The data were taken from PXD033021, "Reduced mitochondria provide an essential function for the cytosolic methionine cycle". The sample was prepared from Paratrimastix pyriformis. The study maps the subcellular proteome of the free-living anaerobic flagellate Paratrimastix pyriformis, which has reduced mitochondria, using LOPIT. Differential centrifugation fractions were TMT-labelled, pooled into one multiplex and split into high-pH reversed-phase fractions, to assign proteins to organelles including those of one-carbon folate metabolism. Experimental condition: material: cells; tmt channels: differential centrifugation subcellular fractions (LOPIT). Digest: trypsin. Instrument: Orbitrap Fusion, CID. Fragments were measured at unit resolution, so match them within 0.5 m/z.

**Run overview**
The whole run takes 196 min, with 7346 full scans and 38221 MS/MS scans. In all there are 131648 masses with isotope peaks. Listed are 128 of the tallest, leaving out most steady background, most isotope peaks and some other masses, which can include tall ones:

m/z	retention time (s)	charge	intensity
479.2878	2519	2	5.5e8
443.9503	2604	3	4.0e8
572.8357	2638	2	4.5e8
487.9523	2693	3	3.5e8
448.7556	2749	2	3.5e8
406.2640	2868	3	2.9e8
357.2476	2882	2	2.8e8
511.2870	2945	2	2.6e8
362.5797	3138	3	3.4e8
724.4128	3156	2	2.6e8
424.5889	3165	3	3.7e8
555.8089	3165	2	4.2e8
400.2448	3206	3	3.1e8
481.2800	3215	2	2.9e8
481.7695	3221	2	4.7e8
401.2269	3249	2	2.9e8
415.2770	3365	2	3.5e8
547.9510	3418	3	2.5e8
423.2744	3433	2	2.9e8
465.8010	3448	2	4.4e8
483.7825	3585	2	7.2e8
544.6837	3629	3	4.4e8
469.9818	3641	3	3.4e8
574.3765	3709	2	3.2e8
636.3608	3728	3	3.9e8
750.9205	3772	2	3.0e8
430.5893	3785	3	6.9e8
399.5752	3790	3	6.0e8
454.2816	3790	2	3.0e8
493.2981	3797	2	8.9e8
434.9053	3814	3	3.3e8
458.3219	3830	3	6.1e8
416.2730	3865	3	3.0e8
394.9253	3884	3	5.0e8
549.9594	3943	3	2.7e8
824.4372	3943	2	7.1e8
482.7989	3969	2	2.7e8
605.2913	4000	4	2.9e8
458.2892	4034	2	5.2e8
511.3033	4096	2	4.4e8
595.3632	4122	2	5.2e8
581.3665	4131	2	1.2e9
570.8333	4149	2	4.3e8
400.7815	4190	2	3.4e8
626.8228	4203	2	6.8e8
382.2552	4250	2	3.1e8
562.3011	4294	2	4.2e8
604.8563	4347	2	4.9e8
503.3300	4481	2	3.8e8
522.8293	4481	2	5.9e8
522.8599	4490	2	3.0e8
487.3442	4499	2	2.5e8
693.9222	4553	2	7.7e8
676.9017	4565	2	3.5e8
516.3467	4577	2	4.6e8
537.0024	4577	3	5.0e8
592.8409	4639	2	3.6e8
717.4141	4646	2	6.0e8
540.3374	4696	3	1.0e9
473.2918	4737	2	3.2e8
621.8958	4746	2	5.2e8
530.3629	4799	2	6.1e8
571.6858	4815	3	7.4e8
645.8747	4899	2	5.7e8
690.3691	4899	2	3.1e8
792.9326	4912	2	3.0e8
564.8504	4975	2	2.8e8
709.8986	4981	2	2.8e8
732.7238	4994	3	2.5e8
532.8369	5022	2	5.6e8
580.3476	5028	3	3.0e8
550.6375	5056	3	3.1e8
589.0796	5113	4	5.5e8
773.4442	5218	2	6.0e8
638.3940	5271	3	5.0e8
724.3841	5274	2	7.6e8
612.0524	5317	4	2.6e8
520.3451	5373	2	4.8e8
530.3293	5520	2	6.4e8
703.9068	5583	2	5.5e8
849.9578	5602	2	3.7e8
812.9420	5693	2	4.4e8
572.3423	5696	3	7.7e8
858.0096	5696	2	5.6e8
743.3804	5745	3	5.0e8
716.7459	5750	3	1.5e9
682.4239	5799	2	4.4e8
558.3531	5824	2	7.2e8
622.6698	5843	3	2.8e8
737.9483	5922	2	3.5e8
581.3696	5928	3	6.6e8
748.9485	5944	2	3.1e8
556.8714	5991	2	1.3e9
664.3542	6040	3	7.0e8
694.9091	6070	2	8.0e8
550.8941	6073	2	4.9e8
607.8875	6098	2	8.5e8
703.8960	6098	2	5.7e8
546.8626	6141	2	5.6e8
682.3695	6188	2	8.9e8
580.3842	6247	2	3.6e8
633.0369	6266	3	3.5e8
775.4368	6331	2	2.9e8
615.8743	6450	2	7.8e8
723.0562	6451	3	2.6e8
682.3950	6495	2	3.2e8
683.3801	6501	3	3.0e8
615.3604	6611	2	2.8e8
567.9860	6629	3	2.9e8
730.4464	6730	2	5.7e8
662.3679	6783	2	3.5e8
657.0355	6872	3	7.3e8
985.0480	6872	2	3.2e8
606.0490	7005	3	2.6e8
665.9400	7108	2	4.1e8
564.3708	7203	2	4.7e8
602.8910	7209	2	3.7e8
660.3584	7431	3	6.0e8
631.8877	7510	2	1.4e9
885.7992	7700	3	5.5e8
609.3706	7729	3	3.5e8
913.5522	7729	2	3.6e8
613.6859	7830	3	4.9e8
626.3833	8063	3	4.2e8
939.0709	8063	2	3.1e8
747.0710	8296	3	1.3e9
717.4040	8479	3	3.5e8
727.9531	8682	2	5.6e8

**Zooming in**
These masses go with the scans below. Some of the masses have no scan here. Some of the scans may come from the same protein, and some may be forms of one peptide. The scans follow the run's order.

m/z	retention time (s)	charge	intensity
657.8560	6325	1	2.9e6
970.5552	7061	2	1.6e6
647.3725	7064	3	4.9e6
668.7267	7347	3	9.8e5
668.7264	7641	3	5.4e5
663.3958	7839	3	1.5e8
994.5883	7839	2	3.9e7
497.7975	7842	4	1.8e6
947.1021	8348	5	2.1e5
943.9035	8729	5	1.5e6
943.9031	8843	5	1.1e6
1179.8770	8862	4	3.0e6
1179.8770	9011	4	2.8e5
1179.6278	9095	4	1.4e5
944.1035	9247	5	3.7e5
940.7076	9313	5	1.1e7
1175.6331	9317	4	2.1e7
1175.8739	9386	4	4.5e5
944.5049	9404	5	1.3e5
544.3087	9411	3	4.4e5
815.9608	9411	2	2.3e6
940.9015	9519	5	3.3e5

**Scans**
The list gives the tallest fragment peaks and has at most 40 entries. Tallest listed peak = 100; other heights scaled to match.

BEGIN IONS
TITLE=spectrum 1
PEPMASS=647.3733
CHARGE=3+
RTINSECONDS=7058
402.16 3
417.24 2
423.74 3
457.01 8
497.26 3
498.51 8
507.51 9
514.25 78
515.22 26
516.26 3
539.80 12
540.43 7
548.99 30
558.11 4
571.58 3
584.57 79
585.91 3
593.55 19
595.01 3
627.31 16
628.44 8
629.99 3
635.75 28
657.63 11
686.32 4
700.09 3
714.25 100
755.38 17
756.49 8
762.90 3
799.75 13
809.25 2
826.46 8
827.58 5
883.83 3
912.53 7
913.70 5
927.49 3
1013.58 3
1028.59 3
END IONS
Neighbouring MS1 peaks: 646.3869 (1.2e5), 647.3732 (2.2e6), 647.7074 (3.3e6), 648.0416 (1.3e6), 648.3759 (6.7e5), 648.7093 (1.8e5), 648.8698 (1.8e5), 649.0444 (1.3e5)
Top candidate: (tmt)-EVDIIITTAQIPNQR, almost certain, 99%
Protein: NAD(P) transhydrogenase, mitochondrial (PAPYR_8461, B0F474)
Explained peaks:
mz,ion
417.24,y3
457.01,b6^2
497.26,y4-NH3
507.51,b7^2
514.25,y4
515.22,y4 13C
548.99,b8-H2O^2
584.57,b9-H2O^2
593.55,b9^2
627.31,y5
628.44,y5 13C
657.63,b10^2
686.32,b4
714.25,b11^2
755.38,y6
756.49,y6 13C
826.46,y7
827.58,y7 13C
912.53,b6
913.70,b6 13C
927.49,y8
1013.58,b7
1028.59,y9

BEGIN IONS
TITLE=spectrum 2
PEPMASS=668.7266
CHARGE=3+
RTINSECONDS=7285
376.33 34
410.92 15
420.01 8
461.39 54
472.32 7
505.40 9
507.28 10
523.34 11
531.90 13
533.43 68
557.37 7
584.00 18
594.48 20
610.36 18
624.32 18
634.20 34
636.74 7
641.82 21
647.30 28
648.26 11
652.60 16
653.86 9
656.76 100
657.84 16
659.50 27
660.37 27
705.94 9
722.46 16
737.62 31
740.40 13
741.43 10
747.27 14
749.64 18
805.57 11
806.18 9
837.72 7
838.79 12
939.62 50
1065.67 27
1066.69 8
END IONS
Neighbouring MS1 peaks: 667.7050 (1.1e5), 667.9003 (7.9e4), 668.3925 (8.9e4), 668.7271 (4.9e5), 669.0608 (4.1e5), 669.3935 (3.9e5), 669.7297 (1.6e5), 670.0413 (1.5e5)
Top candidate: (tmt)-APILITTPM(ox)VQSMK(tmt), almost certain, 98%
Protein: NAD(P) transhydrogenase, mitochondrial (PAPYR_8461, B0F474)
Explained peaks:
mz,ion
376.33,y1
420.01,b6^2
461.39,b7-H2O^2
507.28,y2
533.43,y7^2
584.00,y8^2
594.48,y3
634.20,y9^2
641.82,b10^2
705.94,b11^2
722.46,y4
737.62,b5
749.64,b12^2
806.18,b13-H2O^2
939.62,b7
1065.67,y7
1066.69,y7 13C

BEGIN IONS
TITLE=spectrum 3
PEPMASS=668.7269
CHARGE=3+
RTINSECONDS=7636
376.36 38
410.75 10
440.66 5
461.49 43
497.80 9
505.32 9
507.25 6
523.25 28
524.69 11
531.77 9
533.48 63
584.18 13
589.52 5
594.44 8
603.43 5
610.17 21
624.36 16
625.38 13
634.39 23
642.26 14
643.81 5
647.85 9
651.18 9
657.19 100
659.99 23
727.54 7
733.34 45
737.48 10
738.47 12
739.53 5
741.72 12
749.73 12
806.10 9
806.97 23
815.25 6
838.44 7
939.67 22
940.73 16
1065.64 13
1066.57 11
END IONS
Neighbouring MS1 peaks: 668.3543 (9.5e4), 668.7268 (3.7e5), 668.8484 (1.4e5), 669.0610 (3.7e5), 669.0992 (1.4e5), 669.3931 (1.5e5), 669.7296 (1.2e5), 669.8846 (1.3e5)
The same precursor as scan 2, but 6 min later. A modification may sit on another residue here, which would move the fragments between the two sites. Shared peaks include that scan's b5, b7, y1, y7 and y7^2.
Top candidate: (tmt)-APILITTPMVQSM(ox)K(tmt), highly likely, 90% or (tmt)-APILITTPM(ox)VQSMK(tmt), less likely, 10%
Protein: NAD(P) transhydrogenase, mitochondrial (PAPYR_8461, B0F474)
Explained peaks (top candidate):
mz,ion
376.36,y1
461.49,b7-H2O^2
505.32,y2-H2O
523.25,y2
533.48,y7^2
584.18,y8^2 or b9^2
610.17,y3
624.36,b4
737.48,b5
738.47,y4
739.53,y4 13C
741.72,b12^2
806.10,b13-H2O^2
815.25,b13^2
838.44,b6
939.67,b7
940.73,b7 13C
1065.64,y7

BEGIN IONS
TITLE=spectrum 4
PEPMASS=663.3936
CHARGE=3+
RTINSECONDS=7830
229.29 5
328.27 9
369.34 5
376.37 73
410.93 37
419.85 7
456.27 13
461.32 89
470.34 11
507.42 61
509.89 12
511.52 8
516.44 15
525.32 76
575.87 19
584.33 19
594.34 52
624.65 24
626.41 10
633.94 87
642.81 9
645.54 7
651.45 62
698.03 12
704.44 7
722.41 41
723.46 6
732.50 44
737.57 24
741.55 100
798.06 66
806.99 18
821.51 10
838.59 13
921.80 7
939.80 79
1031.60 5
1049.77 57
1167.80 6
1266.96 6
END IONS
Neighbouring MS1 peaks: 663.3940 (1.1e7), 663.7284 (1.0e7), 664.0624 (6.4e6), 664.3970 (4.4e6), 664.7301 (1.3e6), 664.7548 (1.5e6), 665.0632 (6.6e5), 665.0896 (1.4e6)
Against scan 2, the neutral mass is about 16.00 Da lighter. Recurring here: that scan's b5, b6^2, b7, y1, y2, y3 and y4. Shifted by that mass, divided by the ion's charge: scan 2's b10^2 to 633.94, b11^2 to 698.03, b12^2 to 741.55, y7 to 1049.77, y7^2 to 525.32.
Top candidate: (tmt)-APILITTPMVQSMK(tmt), almost certain, 99%
Protein: NAD(P) transhydrogenase, mitochondrial (PAPYR_8461, B0F474)
Explained peaks:
mz,ion
369.34,b5^2
376.37,y1
419.85,b6^2
461.32,b7-H2O^2
470.34,b7^2
507.42,y2
509.89,b8-H2O^2
511.52,b3
516.44,y7-H2O^2
525.32,y7^2
575.87,y8^2
584.33,b9^2
594.34,y3
624.65,b4
626.41,y9^2
633.94,b10^2
698.03,b11^2
704.44,y4-H2O
722.41,y4
723.46,y4 13C
732.50,b12-H2O^2
737.57,b5
741.55,b12^2
798.06,b13-H2O^2
806.99,b13^2
821.51,y5
838.59,b6
921.80,b7-H2O
939.80,b7
1031.60,y7-H2O
1049.77,y7
1167.80,b9
1266.96,b10

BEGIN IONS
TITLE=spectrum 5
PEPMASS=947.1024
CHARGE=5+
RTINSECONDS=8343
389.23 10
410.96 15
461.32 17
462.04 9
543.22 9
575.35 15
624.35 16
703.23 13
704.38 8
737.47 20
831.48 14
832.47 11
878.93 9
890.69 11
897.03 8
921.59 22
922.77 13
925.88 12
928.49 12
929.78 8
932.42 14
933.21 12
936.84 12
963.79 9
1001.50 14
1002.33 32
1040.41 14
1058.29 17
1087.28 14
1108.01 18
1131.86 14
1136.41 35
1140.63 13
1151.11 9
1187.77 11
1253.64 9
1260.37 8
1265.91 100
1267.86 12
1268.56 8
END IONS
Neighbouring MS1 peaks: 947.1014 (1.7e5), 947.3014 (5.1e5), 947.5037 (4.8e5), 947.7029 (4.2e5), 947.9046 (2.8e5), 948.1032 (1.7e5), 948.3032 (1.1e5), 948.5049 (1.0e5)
Top candidate: (tmt)-APILITTPM(ox)VQSM(ox)K(tmt)PGSVIVDLASETGGNC(cam)QLTQQGETIR, about even, 60%
Protein: NAD(P) transhydrogenase, mitochondrial (PAPYR_8461, B0F474), if the peptide is right
Explained peaks:
mz,ion
389.23,y3
575.35,y5
624.35,b4
703.23,y6
704.38,y6 13C
737.47,b5
831.48,y7
921.59,b7-H2O
922.77,b7-H2O 13C
932.42,y8
1001.50,b14^2
1108.01,y29^3
1268.56,b20-H2O^2

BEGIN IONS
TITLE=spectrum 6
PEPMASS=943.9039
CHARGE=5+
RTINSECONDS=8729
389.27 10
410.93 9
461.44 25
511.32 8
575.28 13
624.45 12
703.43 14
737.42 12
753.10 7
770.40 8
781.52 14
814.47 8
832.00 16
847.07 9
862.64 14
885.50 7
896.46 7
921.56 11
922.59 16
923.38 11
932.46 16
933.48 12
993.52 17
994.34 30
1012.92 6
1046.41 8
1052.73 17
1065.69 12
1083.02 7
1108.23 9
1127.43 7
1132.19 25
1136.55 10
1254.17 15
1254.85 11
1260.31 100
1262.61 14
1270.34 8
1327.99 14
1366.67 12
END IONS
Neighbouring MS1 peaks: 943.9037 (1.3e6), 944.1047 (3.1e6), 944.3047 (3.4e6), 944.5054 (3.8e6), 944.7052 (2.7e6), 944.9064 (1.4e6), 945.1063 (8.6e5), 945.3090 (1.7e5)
Top candidate: (tmt)-APILITTPM(ox)VQSMK(tmt)PGSVIVDLASETGGNC(cam)QLTQQGETIR, about even, 50% or (tmt)-APILITTPMVQSM(ox)K(tmt)PGSVIVDLASETGGNC(cam)QLTQQGETIR, about even, 40%
Protein: NAD(P) transhydrogenase, mitochondrial (PAPYR_8461, B0F474)
Explained peaks (top candidate):
mz,ion
389.27,y3
511.32,b3
575.28,y5
624.45,b4
703.43,y6
737.42,b5
753.10,y13^2
781.52,y14^2
832.00,y15^2
896.46,y16^2
921.56,b7-H2O
932.46,y8
933.48,y8 13C
993.52,b14^2

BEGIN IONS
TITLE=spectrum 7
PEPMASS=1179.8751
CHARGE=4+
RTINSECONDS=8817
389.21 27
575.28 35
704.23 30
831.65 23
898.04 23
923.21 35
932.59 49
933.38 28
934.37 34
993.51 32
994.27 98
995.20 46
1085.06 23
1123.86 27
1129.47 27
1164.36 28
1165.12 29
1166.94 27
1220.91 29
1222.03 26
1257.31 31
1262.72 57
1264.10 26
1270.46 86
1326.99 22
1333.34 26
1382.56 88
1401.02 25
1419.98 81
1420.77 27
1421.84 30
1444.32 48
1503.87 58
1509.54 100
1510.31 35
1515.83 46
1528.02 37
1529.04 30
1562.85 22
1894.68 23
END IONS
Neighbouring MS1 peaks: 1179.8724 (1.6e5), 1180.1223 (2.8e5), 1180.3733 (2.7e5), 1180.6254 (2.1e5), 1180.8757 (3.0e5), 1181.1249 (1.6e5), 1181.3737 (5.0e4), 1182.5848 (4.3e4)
Top candidate: (tmt)-APILITTPM(ox)VQ(deam)SMK(tmt)PGSVIVDLASETGGNC(cam)QLTQQGETIR, less likely, 25% or (tmt)-APILITTPMVQSM(ox)K(tmt)PGSVIVDLASETGGNC(cam)QLTQQGETIR isolated at M+1, less likely, 15% or (tmt)-APILITTPMVQ(deam)SM(ox)K(tmt)PGSVIVDLASETGGNC(cam)QLTQQGETIR, less likely, 15% or (tmt)-APILITTPMVQSM(ox)K(tmt)PGSVIVDLASETGGN(deam)C(cam)QLTQQGETIR, less likely, 10%
Protein: NAD(P) transhydrogenase, mitochondrial (PAPYR_8461, B0F474), if the peptide is right
Explained peaks (top candidate):
mz,ion
389.21,y3
575.28,y5
831.65,y7 or y15^2
932.59,y8
994.27,b14^2
1164.36,b18^2
1220.91,b19^2
1270.46,b20^2
1419.98,b23^2
1528.02,b25^2

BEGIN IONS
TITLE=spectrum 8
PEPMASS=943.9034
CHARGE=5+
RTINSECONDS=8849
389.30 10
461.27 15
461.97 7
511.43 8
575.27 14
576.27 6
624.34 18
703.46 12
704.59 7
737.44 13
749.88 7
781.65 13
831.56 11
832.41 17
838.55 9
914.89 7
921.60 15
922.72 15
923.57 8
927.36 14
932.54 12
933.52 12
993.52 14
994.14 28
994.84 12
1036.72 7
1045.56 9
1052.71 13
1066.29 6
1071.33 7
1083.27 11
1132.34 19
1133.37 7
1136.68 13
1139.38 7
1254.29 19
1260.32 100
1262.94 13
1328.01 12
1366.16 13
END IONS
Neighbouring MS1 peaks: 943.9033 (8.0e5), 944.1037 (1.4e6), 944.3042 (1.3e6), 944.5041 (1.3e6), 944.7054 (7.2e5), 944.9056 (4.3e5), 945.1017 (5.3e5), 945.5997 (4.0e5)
Top candidate: (tmt)-APILITTPM(ox)VQSMK(tmt)PGSVIVDLASETGGNC(cam)QLTQQGETIR, about even, 50% or (tmt)-APILITTPMVQSM(ox)K(tmt)PGSVIVDLASETGGNC(cam)QLTQQGETIR, about even, 40%
Protein: NAD(P) transhydrogenase, mitochondrial (PAPYR_8461, B0F474)
Explained peaks (top candidate):
mz,ion
389.30,y3
511.43,b3
575.27,y5
576.27,y5 13C
624.34,b4
703.46,y6
704.59,y6 13C
737.44,b5
781.65,y14^2
831.56,y7
838.55,b6
921.60,b7-H2O
932.54,y8
993.52,b14^2
1036.72,b8
1045.56,y9
1366.16,y26^2

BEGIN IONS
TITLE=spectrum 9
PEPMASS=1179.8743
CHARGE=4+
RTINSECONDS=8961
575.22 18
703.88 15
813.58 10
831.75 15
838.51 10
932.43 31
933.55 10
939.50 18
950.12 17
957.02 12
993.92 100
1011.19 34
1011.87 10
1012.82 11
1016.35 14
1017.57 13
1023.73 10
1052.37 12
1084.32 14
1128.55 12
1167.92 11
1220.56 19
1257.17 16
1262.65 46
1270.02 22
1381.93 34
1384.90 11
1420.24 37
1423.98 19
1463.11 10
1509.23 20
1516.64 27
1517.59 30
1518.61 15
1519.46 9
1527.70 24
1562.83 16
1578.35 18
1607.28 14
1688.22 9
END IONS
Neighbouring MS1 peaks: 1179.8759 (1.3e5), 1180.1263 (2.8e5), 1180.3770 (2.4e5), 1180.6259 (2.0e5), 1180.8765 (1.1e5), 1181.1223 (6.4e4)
Top candidate: (tmt)-APILITTPMVQ(deam)SM(ox)K(tmt)PGSVIVDLASETGGNC(cam)QLTQQGETIR, less likely, 30% or (tmt)-APILITTPM(ox)VQ(deam)SMK(tmt)PGSVIVDLASETGGNC(cam)QLTQQGETIR, less likely, 15% or (tmt)-APILITTPMVQSM(ox)K(tmt)PGSVIVDLASETGGN(deam)C(cam)QLTQQGETIR, less likely, 10% or (tmt)-APILITTPMVQSM(ox)K(tmt)PGSVIVDLASETGGNC(cam)Q(deam)LTQQGETIR, less likely, 10%
Protein: NAD(P) transhydrogenase, mitochondrial (PAPYR_8461, B0F474), if the peptide is right
Explained peaks (top candidate):
mz,ion
575.22,y5
838.51,b6
932.43,y8
933.55,y8 13C
939.50,b7
993.92,b14^2
1220.56,b19^2
1270.02,b20^2
1420.24,b23^2
1463.11,b24^2
1527.70,b25^2
1578.35,b26^2
1607.28,b27^2

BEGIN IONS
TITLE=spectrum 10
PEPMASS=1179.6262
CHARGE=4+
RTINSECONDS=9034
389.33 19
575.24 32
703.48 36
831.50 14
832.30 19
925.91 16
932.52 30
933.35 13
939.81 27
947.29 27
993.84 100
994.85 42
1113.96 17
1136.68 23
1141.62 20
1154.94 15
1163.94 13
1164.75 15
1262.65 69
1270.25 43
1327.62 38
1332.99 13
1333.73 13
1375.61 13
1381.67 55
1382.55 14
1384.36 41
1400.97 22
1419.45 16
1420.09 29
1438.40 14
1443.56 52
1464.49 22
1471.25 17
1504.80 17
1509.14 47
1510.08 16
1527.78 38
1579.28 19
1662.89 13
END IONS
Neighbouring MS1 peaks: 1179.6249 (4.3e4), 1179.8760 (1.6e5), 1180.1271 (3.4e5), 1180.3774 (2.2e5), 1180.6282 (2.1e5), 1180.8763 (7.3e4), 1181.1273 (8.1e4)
Top candidate: (tmt)-APILITTPM(ox)VQSMK(tmt)PGSVIVDLASETGGNC(cam)QLTQQGETIR, about even, 50% or (tmt)-APILITTPMVQSM(ox)K(tmt)PGSVIVDLASETGGNC(cam)QLTQQGETIR, about even, 40%
Protein: NAD(P) transhydrogenase, mitochondrial (PAPYR_8461, B0F474)
Explained peaks (top candidate):
mz,ion
389.33,y3
575.24,y5
703.48,y6
831.50,y7
832.30,y15^2
932.52,y8
933.35,y8 13C
939.81,b7 or y17^2
993.84,b14^2
1163.94,b18^2
1327.62,b21^2
1333.73,y11
1419.45,b23^2
1504.80,y13
1527.78,b25^2
1662.89,y15

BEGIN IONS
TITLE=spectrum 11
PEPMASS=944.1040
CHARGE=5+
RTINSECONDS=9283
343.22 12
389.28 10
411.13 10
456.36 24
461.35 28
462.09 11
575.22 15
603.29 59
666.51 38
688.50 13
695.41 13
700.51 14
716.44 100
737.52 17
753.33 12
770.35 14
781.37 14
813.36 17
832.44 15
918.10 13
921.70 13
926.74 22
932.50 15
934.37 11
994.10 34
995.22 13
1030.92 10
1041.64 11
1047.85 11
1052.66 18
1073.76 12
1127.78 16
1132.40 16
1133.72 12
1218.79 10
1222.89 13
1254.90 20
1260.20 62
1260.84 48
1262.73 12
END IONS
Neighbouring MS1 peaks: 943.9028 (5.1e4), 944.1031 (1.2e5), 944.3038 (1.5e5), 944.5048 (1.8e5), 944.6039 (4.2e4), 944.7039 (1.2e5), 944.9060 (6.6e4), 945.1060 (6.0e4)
Top candidate: (tmt)-APILITTPMVQSM(ox)K(tmt)PGSVIVDLASETGGNC(cam)QLTQQGETIR isolated at M+1, about even, 60%
Protein: NAD(P) transhydrogenase, mitochondrial (PAPYR_8461, B0F474), if the peptide is right
Explained peaks:
mz,ion
389.28,y3
575.22,y5
737.52,b5
781.37,y14^2
813.36,y7-H2O
921.70,b7-H2O
932.50,y8
1260.84,b20-H2O^2

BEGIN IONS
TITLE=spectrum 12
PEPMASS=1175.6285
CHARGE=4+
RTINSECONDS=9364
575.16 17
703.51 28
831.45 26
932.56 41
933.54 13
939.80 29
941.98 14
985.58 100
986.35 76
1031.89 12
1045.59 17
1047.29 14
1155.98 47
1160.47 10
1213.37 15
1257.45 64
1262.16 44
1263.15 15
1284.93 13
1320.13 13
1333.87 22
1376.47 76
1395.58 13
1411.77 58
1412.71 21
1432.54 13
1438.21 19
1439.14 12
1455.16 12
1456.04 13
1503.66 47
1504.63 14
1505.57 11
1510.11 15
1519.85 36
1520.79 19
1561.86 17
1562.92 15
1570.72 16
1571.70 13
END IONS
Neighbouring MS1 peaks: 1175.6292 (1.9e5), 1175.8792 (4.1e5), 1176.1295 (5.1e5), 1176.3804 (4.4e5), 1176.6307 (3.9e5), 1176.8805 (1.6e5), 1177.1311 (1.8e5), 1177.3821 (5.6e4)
Top candidate: (tmt)-APILITTPMVQSMK(tmt)PGSVIVDLASETGGNC(cam)QLTQQGETIR, highly likely, 90%
Protein: NAD(P) transhydrogenase, mitochondrial (PAPYR_8461, B0F474)
Explained peaks:
mz,ion
575.16,y5
703.51,y6
831.45,y7
932.56,y8
933.54,y8 13C
939.80,b7
985.58,b14^2
1045.59,y9
1155.98,b18^2
1262.16,b20^2
1333.87,y11
1411.77,b23^2
1455.16,b24^2
1519.85,b25^2
1561.86,y14
1562.92,y14 13C

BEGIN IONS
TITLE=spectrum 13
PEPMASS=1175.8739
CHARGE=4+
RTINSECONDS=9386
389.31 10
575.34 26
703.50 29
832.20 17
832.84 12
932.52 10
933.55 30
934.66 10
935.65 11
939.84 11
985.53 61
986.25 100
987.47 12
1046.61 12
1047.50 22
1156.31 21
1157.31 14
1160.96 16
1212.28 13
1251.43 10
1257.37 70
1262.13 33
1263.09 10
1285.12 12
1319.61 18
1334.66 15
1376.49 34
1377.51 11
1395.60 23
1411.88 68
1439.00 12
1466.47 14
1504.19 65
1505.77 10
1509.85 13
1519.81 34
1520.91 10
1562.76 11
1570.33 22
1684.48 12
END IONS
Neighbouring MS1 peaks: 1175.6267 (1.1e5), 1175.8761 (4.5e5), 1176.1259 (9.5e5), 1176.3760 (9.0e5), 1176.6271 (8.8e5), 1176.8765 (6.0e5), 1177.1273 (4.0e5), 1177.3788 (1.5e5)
Top candidate: (tmt)-APILITTPMVQSMK(tmt)PGSVIVDLASETGGNC(cam)QLTQ(deam)QGETIR, about even, 45% or (tmt)-APILITTPMVQ(deam)SMK(tmt)PGSVIVDLASETGGNC(cam)QLTQQGETIR, less likely, 15% or (tmt)-APILITTPMVQSMK(tmt)PGSVIVDLASETGGNC(cam)QLTQQ(deam)GETIR, less likely, 10% or (tmt)-APILITTPMVQSMK(tmt)PGSVIVDLASETGGNC(cam)Q(deam)LTQQGETIR, less likely, 5%
Protein: NAD(P) transhydrogenase, mitochondrial (PAPYR_8461, B0F474), if the peptide is right
Explained peaks (top candidate):
mz,ion
389.31,y3
575.34,y5
703.50,y6
933.55,y8
934.66,y8 13C
939.84,b7
985.53,b14^2
1046.61,y9
1212.28,b19^2
1262.13,b20^2
1319.61,b21^2
1334.66,y11
1505.77,y13
1519.81,b25^2
1562.76,y14
1570.33,b26^2

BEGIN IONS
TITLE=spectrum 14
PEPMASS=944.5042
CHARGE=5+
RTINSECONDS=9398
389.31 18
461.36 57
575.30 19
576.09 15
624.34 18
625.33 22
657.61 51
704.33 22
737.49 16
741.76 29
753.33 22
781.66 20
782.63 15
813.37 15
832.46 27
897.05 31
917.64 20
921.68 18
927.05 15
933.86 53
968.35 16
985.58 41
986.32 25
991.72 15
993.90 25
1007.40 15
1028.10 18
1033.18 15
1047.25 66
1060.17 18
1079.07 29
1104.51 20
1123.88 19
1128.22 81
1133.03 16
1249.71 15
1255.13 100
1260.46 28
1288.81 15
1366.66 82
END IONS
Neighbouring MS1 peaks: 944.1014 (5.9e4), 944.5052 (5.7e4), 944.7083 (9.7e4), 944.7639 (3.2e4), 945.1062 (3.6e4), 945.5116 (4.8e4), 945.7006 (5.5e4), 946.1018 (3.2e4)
Top candidate: (tmt)-APILITTPM(ox)VQSMK(tmt)PGSVIVDLASETGGNC(cam)QLTQQGETIR isolated at M+3, less likely, 20% or (tmt)-APILITTPMVQSM(ox)K(tmt)PGSVIVDLASETGGNC(cam)QLTQQGETIR isolated at M+3, less likely, 20% or (tmt)-APILITTPMVQSM(ox)K(tmt)PGSVIVDLASETGGNC(cam)QLTQQ(deam)GETIR isolated at M+2, less likely, 15%
Protein: NAD(P) transhydrogenase, mitochondrial (PAPYR_8461, B0F474), if the peptide is right
Explained peaks (top candidate):
mz,ion
389.31,y3
575.30,y5
624.34,b4
737.49,b5
781.66,y14^2
813.37,y7-H2O
921.68,b7-H2O
993.90,b14^2
1288.81,y24^2

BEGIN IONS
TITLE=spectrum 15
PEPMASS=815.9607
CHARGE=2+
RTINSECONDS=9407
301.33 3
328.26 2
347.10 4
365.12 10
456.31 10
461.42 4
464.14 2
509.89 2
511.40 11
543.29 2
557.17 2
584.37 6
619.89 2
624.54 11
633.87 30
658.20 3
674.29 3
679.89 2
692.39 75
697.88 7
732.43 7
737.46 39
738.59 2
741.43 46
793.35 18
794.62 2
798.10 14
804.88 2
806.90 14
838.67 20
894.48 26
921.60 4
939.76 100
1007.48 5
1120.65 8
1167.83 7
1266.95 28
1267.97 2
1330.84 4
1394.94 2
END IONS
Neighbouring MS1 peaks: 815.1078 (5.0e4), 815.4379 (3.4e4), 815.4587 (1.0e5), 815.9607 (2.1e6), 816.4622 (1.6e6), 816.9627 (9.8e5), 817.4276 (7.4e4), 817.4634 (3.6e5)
Compared with scan 4, the neutral mass is about 357.25 Da lighter. Shared peaks include scan 4's b3, b4, b5, b6, b7, b9 and b10. Shifted by that mass: scan 4's y4 to 365.12 (y3 here), y5 to 464.14 (y4 here), y7 to 692.39 (y6 here).
Top candidate: (tmt)-APILITTPMVQSM, almost certain, 99%
Protein: NAD(P) transhydrogenase, mitochondrial (PAPYR_8461, B0F474)
Explained peaks:
mz,ion
301.33,b1
347.10,y3-H2O
365.12,y3
464.14,y4
511.40,b3
624.54,b4
674.29,y6-H2O
692.39,y6
737.46,b5
738.59,b5 13C
793.35,y7
806.90,prec-H2O^2
838.67,b6
894.48,y8
921.60,b7-H2O
939.76,b7
1007.48,y9
1120.65,y10
1167.83,b9
1266.95,b10
1267.97,b10 13C
1330.84,y12
1394.94,b11

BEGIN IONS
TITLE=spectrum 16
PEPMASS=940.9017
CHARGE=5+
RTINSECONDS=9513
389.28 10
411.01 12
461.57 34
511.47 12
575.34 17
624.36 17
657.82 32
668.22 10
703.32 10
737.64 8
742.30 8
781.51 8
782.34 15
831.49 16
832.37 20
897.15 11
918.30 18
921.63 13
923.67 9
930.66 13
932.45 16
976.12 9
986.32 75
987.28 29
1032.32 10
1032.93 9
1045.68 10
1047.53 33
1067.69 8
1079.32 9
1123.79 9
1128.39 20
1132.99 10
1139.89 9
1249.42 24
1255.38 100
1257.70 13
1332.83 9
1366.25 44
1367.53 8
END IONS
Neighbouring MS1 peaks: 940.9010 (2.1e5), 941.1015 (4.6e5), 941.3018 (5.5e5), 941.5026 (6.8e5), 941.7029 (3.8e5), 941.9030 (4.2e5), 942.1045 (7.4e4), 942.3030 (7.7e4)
Top candidate: (tmt)-APILITTPMVQSMK(tmt)PGSVIVDLASETGGNC(cam)Q(deam)LTQQGETIR, about even, 40% or (tmt)-APILITTPMVQSMK(tmt)PGSVIVDLASETGGN(deam)C(cam)QLTQQGETIR, about even, 40%
Protein: NAD(P) transhydrogenase, mitochondrial (PAPYR_8461, B0F474), if the peptide is right
Explained peaks (top candidate):
mz,ion
389.28,y3
511.47,b3
575.34,y5
624.36,b4
703.32,y6
737.64,b5
831.49,y7
832.37,y15^2
897.15,y16^2
921.63,b7-H2O
932.45,y8
976.12,y18^2
1045.68,y9
1139.89,y21^2 or y30-H2O^3
1366.25,y26^2

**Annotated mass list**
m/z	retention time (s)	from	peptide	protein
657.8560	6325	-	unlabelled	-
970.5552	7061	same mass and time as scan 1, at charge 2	(tmt)-EVDIIITTAQIPNQR	NAD(P) transhydrogenase, mitochondrial (B0F474)
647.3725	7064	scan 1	(tmt)-EVDIIITTAQIPNQR	NAD(P) transhydrogenase, mitochondrial (B0F474)
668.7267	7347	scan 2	(tmt)-APILITTPM(ox)VQSMK(tmt)	NAD(P) transhydrogenase, mitochondrial (B0F474)
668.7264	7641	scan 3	(tmt)-APILITTPMVQSM(ox)K(tmt) (site uncertain)	NAD(P) transhydrogenase, mitochondrial (B0F474)
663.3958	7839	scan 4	(tmt)-APILITTPMVQSMK(tmt)	NAD(P) transhydrogenase, mitochondrial (B0F474)
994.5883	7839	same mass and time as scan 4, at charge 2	(tmt)-APILITTPMVQSMK(tmt)	NAD(P) transhydrogenase, mitochondrial (B0F474)
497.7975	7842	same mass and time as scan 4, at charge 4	(tmt)-APILITTPMVQSMK(tmt)	NAD(P) transhydrogenase, mitochondrial (B0F474)
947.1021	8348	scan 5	(tmt)-APILITTPM(ox)VQSM(ox)K(tmt)PGSVIVDLASETGGNC(cam)QLTQQGETIR (uncertain)	NAD(P) transhydrogenase, mitochondrial (B0F474), if the peptide is right
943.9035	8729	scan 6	(tmt)-APILITTPM(ox)VQSMK(tmt)PGSVIVDLASETGGNC(cam)QLTQQGETIR (site uncertain)	NAD(P) transhydrogenase, mitochondrial (B0F474)
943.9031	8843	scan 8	(tmt)-APILITTPM(ox)VQSMK(tmt)PGSVIVDLASETGGNC(cam)QLTQQGETIR (site uncertain)	NAD(P) transhydrogenase, mitochondrial (B0F474)
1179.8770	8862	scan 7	(tmt)-APILITTPM(ox)VQ(deam)SMK(tmt)PGSVIVDLASETGGNC(cam)QLTQQGETIR (only a guess)	NAD(P) transhydrogenase, mitochondrial (B0F474), if the peptide is right
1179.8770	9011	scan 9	(tmt)-APILITTPMVQ(deam)SM(ox)K(tmt)PGSVIVDLASETGGNC(cam)QLTQQGETIR (only a guess)	NAD(P) transhydrogenase, mitochondrial (B0F474), if the peptide is right
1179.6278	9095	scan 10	(tmt)-APILITTPM(ox)VQSMK(tmt)PGSVIVDLASETGGNC(cam)QLTQQGETIR (site uncertain)	NAD(P) transhydrogenase, mitochondrial (B0F474)
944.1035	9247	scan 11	(tmt)-APILITTPMVQSM(ox)K(tmt)PGSVIVDLASETGGNC(cam)QLTQQGETIR isolated at M+1 (uncertain)	NAD(P) transhydrogenase, mitochondrial (B0F474), if the peptide is right
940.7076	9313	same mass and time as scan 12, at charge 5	(tmt)-APILITTPMVQSMK(tmt)PGSVIVDLASETGGNC(cam)QLTQQGETIR	NAD(P) transhydrogenase, mitochondrial (B0F474)
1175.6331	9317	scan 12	(tmt)-APILITTPMVQSMK(tmt)PGSVIVDLASETGGNC(cam)QLTQQGETIR	NAD(P) transhydrogenase, mitochondrial (B0F474)
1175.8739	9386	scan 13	(tmt)-APILITTPMVQSMK(tmt)PGSVIVDLASETGGNC(cam)QLTQ(deam)QGETIR (only a guess)	NAD(P) transhydrogenase, mitochondrial (B0F474), if the peptide is right
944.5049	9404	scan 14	(tmt)-APILITTPM(ox)VQSMK(tmt)PGSVIVDLASETGGNC(cam)QLTQQGETIR isolated at M+3 (only a guess)	NAD(P) transhydrogenase, mitochondrial (B0F474), if the peptide is right
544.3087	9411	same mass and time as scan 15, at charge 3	(tmt)-APILITTPMVQSM	NAD(P) transhydrogenase, mitochondrial (B0F474)
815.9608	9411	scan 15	(tmt)-APILITTPMVQSM	NAD(P) transhydrogenase, mitochondrial (B0F474)
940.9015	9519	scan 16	(tmt)-APILITTPMVQSMK(tmt)PGSVIVDLASETGGNC(cam)Q(deam)LTQQGETIR (only a guess)	NAD(P) transhydrogenase, mitochondrial (B0F474), if the peptide is right

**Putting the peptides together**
- Scans 1, 2, 3, 4, 6, 8, 10, 12 and 15: 4 peptides of NAD(P) transhydrogenase, mitochondrial (PAPYR_8461, B0F474). These scans cover residues 789-843 of its 1151 residues. Scans 5, 7, 9, 11, 13, 14 and 16 may belong here too.